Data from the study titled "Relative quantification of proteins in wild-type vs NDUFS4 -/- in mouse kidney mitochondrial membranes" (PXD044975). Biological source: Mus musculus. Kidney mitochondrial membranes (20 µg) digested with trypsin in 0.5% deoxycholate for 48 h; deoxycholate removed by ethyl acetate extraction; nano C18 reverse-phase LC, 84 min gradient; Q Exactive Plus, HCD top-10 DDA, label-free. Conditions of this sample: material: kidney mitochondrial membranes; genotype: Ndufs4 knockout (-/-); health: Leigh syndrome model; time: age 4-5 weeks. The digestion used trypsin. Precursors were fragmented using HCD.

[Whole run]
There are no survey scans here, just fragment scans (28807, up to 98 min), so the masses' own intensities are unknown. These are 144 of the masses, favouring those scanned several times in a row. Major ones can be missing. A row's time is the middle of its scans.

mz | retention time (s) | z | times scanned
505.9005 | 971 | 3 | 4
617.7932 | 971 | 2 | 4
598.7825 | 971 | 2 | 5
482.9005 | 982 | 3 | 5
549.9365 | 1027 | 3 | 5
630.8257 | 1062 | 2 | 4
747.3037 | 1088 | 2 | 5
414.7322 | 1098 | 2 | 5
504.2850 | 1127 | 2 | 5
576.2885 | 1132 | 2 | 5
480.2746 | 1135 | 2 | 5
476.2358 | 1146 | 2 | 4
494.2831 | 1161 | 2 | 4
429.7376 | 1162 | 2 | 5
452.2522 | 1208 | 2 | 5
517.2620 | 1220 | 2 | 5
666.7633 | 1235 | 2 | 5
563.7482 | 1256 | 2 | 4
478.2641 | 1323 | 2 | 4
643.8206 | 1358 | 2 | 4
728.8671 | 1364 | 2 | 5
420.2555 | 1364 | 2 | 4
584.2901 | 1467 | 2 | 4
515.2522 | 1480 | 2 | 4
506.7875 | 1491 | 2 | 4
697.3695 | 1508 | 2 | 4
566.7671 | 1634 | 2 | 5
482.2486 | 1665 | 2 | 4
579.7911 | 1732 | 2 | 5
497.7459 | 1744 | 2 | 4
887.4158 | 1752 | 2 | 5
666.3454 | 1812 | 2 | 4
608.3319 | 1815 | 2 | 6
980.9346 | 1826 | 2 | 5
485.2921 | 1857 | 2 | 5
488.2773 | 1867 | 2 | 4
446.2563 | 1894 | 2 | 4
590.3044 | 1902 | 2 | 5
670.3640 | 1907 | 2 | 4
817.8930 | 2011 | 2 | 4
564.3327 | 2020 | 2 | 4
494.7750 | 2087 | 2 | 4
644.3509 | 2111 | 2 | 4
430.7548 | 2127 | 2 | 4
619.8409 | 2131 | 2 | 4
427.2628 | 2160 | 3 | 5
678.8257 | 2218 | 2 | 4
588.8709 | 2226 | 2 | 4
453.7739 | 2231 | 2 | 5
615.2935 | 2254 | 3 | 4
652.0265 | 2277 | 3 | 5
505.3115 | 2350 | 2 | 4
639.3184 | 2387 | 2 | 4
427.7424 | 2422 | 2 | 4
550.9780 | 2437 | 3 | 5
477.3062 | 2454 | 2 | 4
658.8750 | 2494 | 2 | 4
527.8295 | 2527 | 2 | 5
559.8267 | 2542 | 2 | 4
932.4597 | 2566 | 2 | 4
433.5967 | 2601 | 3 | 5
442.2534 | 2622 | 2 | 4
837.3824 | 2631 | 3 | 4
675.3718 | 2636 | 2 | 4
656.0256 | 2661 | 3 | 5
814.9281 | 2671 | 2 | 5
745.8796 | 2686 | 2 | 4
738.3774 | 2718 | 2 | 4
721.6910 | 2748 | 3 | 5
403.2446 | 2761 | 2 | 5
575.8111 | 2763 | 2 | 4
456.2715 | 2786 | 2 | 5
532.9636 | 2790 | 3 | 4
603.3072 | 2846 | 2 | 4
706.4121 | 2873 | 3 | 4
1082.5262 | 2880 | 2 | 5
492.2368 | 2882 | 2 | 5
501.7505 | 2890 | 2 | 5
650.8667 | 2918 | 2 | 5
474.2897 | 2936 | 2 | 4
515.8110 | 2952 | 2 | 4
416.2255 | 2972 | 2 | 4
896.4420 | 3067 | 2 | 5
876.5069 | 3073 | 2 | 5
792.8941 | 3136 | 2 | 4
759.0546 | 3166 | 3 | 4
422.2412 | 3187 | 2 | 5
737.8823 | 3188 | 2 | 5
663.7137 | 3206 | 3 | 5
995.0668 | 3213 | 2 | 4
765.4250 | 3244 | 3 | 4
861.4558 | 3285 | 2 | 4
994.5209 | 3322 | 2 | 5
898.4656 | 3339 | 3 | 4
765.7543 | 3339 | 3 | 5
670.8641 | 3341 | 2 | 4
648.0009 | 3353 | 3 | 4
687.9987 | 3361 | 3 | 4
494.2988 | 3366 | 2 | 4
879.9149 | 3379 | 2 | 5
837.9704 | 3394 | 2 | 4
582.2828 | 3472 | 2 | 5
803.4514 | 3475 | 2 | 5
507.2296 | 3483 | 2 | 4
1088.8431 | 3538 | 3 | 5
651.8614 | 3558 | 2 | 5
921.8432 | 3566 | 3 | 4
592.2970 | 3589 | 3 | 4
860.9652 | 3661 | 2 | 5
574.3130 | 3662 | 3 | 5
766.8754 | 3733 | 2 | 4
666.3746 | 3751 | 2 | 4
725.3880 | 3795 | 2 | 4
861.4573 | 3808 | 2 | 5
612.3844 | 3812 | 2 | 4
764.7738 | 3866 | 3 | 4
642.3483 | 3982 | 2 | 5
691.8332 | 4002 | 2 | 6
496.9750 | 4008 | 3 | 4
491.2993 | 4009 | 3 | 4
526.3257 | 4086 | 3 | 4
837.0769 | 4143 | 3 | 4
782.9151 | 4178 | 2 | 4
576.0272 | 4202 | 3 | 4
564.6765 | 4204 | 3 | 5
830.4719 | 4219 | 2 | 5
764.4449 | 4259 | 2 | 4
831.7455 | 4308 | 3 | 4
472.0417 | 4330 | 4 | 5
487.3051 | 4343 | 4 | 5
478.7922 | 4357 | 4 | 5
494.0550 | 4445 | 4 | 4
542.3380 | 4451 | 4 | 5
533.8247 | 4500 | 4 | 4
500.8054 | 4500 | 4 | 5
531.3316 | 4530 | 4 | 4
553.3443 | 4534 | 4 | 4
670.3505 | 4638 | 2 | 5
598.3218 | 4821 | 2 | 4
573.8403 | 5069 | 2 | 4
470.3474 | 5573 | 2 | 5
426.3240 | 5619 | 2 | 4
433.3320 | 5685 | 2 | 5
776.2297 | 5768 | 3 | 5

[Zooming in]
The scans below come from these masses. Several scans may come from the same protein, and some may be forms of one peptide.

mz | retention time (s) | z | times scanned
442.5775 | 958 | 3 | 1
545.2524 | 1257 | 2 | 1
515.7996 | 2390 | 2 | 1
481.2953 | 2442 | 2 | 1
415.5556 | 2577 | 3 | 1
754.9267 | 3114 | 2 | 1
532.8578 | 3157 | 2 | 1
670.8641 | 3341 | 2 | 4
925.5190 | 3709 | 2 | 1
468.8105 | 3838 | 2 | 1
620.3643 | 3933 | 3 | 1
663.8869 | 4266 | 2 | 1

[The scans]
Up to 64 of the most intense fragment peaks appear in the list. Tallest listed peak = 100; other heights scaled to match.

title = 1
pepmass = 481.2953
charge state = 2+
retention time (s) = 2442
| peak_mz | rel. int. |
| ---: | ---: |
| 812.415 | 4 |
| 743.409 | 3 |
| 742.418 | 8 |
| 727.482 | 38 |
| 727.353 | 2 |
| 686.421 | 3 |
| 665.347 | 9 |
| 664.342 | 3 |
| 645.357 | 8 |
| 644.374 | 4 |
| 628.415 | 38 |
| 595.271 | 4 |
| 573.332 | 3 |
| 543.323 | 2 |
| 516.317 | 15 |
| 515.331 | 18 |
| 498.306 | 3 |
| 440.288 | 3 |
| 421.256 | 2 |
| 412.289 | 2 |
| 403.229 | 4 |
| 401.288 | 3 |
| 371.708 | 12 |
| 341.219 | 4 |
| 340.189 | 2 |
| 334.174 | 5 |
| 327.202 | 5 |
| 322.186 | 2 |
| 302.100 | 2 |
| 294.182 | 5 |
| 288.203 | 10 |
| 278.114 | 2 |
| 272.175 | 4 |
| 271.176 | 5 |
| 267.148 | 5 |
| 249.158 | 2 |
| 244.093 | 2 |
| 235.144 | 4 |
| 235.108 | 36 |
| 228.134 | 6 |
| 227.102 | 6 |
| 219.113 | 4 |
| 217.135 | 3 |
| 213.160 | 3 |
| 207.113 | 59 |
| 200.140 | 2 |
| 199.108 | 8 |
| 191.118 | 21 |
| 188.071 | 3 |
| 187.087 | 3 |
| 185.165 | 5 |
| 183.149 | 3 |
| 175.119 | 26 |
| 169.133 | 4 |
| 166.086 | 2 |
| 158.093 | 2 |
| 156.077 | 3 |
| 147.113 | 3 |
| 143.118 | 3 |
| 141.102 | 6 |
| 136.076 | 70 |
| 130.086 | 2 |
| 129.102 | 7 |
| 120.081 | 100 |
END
Best candidate: AYVLNIIR - secure, 99%
Fragment matches:
175.119,y(1)
288.203,y(2)
401.288,y(3)
515.331,y(4)
628.415,y(5)
727.482,y(6)
235.108,b(2)
334.174,b(3)
158.093,y(1)-NH3
271.176,y(2)-NH3
498.306,y(4)-NH3
207.113,a(2)
185.165,int VL-CO
200.140,int LN-CO
213.160,int VL
228.134,int LN
327.202,int VLN
341.219,int LNI
440.288,int VLNI
136.076,immonium Y

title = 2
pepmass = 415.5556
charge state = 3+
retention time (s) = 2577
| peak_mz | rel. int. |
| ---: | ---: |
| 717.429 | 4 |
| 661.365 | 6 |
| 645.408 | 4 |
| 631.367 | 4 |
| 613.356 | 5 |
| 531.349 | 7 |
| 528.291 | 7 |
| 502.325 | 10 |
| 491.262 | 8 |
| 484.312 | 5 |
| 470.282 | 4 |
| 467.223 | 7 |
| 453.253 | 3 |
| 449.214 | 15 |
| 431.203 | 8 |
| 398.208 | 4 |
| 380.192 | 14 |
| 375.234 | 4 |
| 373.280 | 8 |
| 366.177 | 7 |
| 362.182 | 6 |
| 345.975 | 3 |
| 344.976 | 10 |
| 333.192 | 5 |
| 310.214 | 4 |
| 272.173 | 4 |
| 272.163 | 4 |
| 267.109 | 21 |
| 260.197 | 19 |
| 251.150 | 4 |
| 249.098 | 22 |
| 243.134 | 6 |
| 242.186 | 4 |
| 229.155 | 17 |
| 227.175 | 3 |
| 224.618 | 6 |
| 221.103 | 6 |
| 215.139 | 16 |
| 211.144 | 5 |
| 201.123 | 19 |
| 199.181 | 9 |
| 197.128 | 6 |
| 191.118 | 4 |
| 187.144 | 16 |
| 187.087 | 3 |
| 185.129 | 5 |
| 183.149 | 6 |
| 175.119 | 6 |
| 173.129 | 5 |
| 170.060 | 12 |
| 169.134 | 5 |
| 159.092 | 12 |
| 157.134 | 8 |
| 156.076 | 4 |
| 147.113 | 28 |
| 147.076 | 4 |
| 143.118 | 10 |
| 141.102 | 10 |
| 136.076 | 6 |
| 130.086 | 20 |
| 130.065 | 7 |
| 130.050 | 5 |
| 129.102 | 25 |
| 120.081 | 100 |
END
Best candidate: EHISFEELLK - secure, 99%
Fragment matches:
147.113,y(1)
260.197,y(2)
373.280,y(3)
187.144,y(3)++
502.325,y(4)
631.367,y(5)
267.109,b(2)
380.192,b(3)
467.223,b(4)
129.102,y(1)-H2O
130.086,y(1)-NH3
242.186,y(2)-H2O
484.312,y(4)-H2O
613.356,y(5)-H2O
249.098,b(2)-H2O
362.182,b(3)-H2O
449.214,b(4)-H2O
173.129,int IS-CO
199.181,int LL-CO
201.123,int IS
215.139,int EL-CO
227.175,int LL
243.134,int EL
251.150,int HI
120.081,immonium F

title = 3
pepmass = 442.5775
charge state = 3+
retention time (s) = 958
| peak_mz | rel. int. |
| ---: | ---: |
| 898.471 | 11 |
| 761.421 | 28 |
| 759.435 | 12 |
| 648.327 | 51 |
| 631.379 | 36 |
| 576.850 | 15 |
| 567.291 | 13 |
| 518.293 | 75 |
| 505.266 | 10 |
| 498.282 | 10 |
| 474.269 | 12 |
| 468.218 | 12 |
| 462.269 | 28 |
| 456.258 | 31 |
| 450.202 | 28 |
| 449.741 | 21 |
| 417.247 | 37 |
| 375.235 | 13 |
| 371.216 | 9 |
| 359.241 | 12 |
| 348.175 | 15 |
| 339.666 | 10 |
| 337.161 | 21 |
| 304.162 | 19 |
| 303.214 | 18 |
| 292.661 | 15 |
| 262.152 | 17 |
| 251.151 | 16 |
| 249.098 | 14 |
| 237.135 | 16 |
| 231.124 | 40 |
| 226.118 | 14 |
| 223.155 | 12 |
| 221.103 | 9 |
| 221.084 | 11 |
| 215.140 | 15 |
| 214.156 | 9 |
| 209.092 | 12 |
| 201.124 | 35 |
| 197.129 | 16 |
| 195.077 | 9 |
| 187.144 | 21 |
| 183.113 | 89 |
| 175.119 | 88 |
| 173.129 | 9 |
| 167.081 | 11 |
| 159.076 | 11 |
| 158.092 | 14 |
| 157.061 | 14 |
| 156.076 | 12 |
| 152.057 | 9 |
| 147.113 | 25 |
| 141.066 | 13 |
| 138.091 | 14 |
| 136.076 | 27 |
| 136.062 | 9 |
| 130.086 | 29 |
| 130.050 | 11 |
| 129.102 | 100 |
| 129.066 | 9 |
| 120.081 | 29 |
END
Best candidate: SDKHVQITIER - secure, 99%
Fragment matches:
175.119,y(1)
304.162,y(2)
417.247,y(3)
518.293,y(4)
631.379,y(5)
759.435,y(6)
498.282,y(8)++
468.218,b(4)
567.291,b(5)
348.175,b(6)++
158.092,y(1)-NH3
371.216,y(6)-H2O++
450.202,b(4)-H2O
339.666,b(6)-NH3++

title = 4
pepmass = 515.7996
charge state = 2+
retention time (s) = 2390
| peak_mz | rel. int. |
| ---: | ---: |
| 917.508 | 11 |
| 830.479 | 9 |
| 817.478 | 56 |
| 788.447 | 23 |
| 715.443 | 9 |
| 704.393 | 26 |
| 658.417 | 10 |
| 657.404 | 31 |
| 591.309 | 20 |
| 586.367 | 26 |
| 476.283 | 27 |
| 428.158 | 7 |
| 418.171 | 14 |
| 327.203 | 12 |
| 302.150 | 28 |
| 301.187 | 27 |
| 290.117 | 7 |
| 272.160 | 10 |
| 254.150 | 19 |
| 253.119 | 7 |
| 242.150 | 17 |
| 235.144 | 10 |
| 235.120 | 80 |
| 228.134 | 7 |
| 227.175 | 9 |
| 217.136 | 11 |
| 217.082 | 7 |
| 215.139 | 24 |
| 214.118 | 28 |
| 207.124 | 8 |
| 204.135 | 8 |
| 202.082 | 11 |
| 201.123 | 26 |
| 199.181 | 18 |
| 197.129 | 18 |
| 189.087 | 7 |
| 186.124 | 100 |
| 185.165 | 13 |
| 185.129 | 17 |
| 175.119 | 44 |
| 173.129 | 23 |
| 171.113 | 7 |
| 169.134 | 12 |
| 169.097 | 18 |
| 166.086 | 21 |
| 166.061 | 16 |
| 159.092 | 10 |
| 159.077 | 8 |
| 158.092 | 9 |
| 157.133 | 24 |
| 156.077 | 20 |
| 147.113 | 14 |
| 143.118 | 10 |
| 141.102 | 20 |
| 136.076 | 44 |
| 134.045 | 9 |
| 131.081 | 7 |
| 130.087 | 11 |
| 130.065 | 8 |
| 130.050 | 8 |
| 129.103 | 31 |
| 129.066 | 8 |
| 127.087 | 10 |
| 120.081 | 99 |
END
Best candidate: NVLLDTLSR - secure, 99%
Fragment matches:
175.119,y(1)
476.283,y(4)
591.309,y(5)
704.393,y(6)
817.478,y(7)
214.118,b(2)
327.203,b(3)
158.092,y(1)-NH3
186.124,a(2)

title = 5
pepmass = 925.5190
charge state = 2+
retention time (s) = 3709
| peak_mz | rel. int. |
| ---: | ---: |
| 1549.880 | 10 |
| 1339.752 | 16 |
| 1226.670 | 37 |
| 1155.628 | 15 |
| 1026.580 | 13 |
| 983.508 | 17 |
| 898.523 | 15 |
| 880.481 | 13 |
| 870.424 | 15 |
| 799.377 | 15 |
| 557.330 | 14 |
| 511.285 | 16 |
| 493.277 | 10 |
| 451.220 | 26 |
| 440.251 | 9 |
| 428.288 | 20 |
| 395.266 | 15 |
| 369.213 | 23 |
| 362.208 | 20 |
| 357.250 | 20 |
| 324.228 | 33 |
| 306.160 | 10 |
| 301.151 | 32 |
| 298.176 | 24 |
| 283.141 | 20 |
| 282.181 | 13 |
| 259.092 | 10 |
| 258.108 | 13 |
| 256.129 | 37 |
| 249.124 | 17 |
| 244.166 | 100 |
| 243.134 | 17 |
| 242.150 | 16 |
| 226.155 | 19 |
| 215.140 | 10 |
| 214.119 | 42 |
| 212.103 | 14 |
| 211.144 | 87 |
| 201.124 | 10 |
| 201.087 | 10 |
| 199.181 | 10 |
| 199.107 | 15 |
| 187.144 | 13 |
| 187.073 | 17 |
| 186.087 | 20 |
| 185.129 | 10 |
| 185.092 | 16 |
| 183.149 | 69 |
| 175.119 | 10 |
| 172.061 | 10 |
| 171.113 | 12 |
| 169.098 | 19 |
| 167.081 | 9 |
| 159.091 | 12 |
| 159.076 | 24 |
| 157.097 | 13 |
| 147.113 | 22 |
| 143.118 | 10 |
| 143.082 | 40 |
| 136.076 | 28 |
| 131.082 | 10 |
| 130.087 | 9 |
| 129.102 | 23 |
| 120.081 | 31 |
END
Best candidate: AAASPLIAEQEVLEALPK - secure, 99%
Fragment matches:
147.113,y(1)
244.166,y(2)
357.250,y(3)
428.288,y(4)
557.330,y(5)
898.523,y(8)
1026.580,y(9)
1155.628,y(10)
1226.670,y(11)
1339.752,y(12)
1549.880,y(14)
143.082,b(2)
214.119,b(3)
301.151,b(4)
511.285,b(6)
129.102,y(1)-H2O
130.087,y(1)-NH3
226.155,y(2)-H2O
283.141,b(4)-H2O
493.277,b(6)-H2O
256.129,int ASP
282.181,int ALP
298.176,int SPL
324.228,int PLI
369.213,int ASPL
395.266,int PLIA

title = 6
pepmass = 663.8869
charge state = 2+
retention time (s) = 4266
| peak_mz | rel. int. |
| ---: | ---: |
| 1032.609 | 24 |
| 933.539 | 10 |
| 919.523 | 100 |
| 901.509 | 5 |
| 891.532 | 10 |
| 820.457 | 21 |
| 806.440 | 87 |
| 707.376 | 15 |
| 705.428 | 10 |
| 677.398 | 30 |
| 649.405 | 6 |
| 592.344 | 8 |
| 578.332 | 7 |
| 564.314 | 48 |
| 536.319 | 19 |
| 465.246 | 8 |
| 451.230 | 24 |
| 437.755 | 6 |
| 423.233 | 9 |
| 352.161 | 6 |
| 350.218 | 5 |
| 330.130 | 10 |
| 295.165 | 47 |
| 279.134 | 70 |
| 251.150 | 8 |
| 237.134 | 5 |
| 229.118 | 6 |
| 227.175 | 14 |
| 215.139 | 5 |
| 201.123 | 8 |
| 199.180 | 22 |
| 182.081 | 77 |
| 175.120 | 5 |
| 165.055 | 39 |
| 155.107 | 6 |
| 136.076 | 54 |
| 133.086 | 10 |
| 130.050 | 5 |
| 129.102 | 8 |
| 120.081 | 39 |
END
Best candidate: VDIHLLEVLLY - secure, 98%
Fragment matches:
182.081,y(1)
295.165,y(2)
465.246,b(4)
578.332,b(5)
820.457,b(7)
919.523,b(8)
1032.609,b(9)
901.509,b(8)-H2O
891.532,a(8)
136.076,immonium Y

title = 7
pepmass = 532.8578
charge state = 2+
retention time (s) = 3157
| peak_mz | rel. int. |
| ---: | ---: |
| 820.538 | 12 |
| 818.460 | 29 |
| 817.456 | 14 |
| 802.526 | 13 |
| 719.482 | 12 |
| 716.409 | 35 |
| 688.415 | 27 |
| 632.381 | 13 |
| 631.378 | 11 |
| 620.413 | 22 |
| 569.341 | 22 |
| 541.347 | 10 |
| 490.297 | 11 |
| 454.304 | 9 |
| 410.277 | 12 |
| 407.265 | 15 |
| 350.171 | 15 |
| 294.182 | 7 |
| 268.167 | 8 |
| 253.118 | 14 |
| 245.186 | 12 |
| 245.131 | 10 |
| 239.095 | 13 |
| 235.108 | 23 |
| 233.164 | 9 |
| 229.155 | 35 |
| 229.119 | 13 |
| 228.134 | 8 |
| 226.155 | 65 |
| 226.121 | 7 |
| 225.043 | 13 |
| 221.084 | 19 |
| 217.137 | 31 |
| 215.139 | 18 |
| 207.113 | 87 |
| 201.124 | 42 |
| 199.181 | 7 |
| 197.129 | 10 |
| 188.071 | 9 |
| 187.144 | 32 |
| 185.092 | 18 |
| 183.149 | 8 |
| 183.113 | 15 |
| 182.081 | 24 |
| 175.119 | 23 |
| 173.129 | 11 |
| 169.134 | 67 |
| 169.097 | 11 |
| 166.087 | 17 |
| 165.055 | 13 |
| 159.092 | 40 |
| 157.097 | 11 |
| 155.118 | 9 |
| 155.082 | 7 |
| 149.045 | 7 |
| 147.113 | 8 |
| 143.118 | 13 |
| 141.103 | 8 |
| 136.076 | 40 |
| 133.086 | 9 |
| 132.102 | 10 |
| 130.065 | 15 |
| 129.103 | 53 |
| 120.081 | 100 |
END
Best candidate: KLAPPLVTLL - probable, 85%; or anything else - outside chance, 15%
Fragment matches:
132.102,y(1)
245.186,y(2)
410.277,b(4)
620.413,b(6)
719.482,b(7)
802.526,b(8)-H2O

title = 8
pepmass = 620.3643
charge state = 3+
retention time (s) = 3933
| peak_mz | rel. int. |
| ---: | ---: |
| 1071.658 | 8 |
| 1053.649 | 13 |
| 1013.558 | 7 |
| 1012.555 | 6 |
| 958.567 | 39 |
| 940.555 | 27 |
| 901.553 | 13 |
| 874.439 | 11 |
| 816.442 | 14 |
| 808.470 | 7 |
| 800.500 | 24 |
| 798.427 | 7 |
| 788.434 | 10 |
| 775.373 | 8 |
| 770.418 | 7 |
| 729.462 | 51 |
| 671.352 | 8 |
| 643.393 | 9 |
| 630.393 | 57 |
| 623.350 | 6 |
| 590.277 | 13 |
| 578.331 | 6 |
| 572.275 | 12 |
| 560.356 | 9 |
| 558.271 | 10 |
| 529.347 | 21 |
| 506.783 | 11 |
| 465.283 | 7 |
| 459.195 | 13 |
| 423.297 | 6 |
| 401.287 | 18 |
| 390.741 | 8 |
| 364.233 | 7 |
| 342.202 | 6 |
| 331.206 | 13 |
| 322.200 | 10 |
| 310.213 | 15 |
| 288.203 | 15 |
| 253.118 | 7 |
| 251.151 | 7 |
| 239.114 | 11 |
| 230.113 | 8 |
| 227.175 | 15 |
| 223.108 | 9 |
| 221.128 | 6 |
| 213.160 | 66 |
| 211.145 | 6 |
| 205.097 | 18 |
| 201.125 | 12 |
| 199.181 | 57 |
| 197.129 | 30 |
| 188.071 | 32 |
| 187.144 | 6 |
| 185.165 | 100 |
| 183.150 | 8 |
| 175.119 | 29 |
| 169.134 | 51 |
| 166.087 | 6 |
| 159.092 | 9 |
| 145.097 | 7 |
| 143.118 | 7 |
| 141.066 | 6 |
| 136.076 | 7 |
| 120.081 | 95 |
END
Best candidate: VLVGGGTGFIGTAVTQLLR - secure, 99%
Fragment matches:
175.119,y(1)
288.203,y(2)
401.287,y(3)
529.347,y(4)
630.393,y(5)
729.462,y(6)
800.500,y(7)
901.553,y(8)
958.567,y(9)
1071.658,y(10)
213.160,b(2)
788.434,b(9)
940.555,y(9)-H2O
1053.649,y(10)-H2O
465.283,b(6)-H2O
623.350,b(8)-H2O
770.418,b(9)-H2O
185.165,a(2)
199.181,int LL-CO
201.125,int VT
205.097,int GF
227.175,int LL
230.113,int TQ
120.081,immonium F

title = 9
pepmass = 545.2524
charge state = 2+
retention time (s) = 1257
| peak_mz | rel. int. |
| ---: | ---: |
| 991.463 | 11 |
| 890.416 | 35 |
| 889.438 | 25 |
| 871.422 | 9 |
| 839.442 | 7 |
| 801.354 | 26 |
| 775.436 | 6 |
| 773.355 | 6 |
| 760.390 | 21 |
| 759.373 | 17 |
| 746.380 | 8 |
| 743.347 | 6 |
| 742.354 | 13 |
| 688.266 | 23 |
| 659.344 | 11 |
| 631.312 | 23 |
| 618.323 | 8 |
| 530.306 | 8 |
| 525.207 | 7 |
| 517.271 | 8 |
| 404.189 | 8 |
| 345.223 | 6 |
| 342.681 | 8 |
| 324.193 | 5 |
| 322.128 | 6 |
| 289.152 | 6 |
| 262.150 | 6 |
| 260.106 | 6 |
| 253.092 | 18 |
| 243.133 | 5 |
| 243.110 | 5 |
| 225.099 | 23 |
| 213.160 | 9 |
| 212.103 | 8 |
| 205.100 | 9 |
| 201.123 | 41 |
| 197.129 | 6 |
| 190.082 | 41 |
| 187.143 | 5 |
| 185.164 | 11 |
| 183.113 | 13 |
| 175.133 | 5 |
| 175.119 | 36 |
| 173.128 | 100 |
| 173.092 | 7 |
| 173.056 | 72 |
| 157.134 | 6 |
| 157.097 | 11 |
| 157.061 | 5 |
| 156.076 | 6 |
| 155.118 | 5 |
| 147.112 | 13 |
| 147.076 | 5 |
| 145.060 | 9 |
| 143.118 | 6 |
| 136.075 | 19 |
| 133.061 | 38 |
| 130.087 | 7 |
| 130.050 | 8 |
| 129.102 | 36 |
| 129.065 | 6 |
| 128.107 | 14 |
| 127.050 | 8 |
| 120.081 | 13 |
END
Best candidate: SHGQDYLVGN - secure, 99%
Fragment matches:
133.061,y(1)
190.082,y(2)
289.152,y(3)
225.099,b(2)
525.207,b(5)
688.266,b(6)
801.354,b(7)
173.056,y(2)-NH3
773.355,a(7)
136.075,immonium Y

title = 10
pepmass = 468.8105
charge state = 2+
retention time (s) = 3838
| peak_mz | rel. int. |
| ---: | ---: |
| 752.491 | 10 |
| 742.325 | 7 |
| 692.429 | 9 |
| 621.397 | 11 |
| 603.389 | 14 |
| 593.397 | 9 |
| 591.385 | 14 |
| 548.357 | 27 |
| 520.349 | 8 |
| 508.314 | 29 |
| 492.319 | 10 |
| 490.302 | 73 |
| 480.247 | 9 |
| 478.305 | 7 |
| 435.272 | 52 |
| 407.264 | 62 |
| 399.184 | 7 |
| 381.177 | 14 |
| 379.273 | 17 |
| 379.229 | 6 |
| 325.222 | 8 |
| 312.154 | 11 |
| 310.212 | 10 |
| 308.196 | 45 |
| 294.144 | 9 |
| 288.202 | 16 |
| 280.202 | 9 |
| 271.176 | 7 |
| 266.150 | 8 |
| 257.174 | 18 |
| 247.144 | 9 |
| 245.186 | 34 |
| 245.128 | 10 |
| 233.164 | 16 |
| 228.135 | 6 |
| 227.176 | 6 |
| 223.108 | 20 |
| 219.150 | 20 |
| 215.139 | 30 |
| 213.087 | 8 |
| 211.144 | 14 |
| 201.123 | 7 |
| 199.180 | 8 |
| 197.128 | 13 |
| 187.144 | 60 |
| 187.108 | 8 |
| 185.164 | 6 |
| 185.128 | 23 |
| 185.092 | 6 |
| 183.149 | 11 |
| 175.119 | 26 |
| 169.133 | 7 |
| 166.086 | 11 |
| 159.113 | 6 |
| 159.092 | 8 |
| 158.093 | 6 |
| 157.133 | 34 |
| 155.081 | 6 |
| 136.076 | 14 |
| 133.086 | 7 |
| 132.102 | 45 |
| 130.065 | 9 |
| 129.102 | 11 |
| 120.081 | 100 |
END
Relative to scan 7, the neutral mass is about 128.09 Da lighter. The peaks in common include scan 7's y(1) and y(2). Shifted by that mass: that scan's b(6) to 492.319 (b(5) here), b(7) to 591.385 (b(6) here).
Best candidate: LAPPLVTLL - secure, 99%
Fragment matches:
132.102,y(1)
245.186,y(2)
752.491,y(7)
185.128,b(2)
379.229,b(4)
492.319,b(5)
591.385,b(6)
692.429,b(7)
227.176,y(2)-H2O
157.133,a(2)

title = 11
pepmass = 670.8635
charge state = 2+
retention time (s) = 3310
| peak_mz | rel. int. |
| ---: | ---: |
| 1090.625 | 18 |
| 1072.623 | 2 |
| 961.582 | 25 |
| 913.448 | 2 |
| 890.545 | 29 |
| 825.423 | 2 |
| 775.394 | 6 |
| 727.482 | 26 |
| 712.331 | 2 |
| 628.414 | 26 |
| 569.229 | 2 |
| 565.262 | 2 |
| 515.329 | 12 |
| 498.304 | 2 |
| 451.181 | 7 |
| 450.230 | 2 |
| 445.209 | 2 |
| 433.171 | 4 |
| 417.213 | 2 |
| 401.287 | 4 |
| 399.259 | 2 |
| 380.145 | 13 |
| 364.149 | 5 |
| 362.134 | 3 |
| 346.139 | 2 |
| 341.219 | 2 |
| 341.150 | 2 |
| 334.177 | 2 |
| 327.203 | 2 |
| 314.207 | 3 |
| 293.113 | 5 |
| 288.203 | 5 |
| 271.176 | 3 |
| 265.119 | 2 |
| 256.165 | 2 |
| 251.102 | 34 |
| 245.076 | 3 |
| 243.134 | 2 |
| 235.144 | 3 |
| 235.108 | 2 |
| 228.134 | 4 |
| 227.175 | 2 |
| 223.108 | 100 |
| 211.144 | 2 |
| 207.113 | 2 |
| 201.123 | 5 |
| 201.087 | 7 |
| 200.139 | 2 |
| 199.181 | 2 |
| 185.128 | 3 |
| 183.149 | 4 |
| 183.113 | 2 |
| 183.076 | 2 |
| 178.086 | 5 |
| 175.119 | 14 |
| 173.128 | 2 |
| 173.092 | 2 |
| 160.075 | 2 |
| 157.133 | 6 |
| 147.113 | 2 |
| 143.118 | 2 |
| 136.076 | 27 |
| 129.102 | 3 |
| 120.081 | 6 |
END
Relative to scan 1, the neutral mass is about 379.14 Da heavier. The peaks in common include that scan's y(1), y(2), y(3), y(4), y(5) and y(6).
Best candidate: SYEAYVLNIIR - secure, 99%
Fragment matches:
175.119,y(1)
288.203,y(2)
401.287,y(3)
515.329,y(4)
628.414,y(5)
727.482,y(6)
890.545,y(7)
961.582,y(8)
1090.625,y(9)
251.102,b(2)
380.145,b(3)
451.181,b(4)
271.176,y(2)-NH3
498.304,y(4)-NH3
1072.623,y(9)-H2O
362.134,b(3)-H2O
433.171,b(4)-H2O
223.108,a(2)
173.092,int EA-CO
183.076,int EA-H2O
199.181,int II-CO
200.139,int LN-CO
201.087,int EA
207.113,int AY-CO
227.175,int II
228.134,int LN
235.108,int AY
265.119,int YE-CO
293.113,int YE
327.203,int VLN
334.177,int AYV
341.219,int LNI
346.139,int YEA-H2O
364.149,int YEA
136.076,immonium Y

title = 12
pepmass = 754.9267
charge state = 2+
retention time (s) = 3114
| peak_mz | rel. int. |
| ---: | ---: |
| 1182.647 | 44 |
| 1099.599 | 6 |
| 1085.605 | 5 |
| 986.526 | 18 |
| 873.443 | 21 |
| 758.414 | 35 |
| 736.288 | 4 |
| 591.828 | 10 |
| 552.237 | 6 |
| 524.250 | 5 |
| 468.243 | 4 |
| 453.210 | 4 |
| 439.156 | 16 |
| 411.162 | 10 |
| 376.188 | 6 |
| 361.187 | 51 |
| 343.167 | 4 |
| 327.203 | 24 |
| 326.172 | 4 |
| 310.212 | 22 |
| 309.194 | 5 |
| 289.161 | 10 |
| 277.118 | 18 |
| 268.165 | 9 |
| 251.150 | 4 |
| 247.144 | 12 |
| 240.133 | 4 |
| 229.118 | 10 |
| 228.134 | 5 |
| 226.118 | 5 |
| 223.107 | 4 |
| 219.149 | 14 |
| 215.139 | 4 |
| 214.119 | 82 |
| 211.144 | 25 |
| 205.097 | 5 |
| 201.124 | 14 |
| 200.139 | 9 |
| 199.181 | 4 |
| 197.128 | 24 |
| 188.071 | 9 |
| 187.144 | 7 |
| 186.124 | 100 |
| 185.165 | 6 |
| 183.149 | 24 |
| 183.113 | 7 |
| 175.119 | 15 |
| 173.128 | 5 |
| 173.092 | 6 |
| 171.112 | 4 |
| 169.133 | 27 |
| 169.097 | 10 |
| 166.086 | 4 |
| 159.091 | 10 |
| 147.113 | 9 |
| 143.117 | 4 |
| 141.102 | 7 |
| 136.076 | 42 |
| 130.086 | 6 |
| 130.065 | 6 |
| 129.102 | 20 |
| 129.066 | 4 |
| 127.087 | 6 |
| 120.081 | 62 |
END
Best candidate: NVLPVLN[Deamidated]NLLENR - secure, 98%
Fragment matches:
175.119,y(1)
289.161,y(2)
758.414,y(6)
873.443,y(7)
986.526,y(8)
1085.605,y(9)
1182.647,y(10)
591.828,y(10)++
214.119,b(2)
327.203,b(3)
309.194,b(3)-H2O
186.124,a(2)
310.212,int VLP

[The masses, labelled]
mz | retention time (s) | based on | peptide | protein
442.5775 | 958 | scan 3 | SDKHVQITIER | Vwa8
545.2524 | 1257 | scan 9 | SHGQDYLVGN | Gsta1 (or a close relative)
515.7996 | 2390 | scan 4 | NVLLDTLSR | Lrpap1
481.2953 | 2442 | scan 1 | AYVLNIIR | Atp1b1
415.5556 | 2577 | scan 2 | EHISFEELLK | Msra
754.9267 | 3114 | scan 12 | NVLPVLN[Deamidated]NLLENR | Vwa8
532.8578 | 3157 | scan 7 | KLAPPLVTLL | Ap1b1 (or a close relative)
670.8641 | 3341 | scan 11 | SYEAYVLNIIR | Atp1b1
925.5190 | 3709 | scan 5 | AAASPLIAEQEVLEALPK | Nceh1
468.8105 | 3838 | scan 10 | LAPPLVTLL | Ap1b1 (or a close relative)
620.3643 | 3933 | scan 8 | VLVGGGTGFIGTAVTQLLR | Sdr39u1
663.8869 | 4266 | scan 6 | VDIHLLEVLLY | Gsta1

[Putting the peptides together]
- Scans 1 and 11: 2 peptides of Sodium/potassium-transporting ATPase subunit beta-1 (Atp1b1, P14094). These scans cover residues 97-107 of its 304 residues.
- Scans 3 and 12: 2 peptides of von Willebrand factor A domain-containing protein 8 (Vwa8, Q8CC88). These scans cover residues 183-195 and 1532-1542 of its 1905 residues.
- Scans 6 and 9: 2 peptides of Glutathione S-transferase A1 (Gsta1, P13745). These scans cover residues 142-151 and 156-166 of its 223 residues. 1 of the peptides could also come from a close relative.
- Scans 7 and 10: 2 peptides of AP-1 complex subunit beta-1 (Ap1b1, O35643). These scans cover residues 283-292 of its 943 residues. Each could also come from a close relative.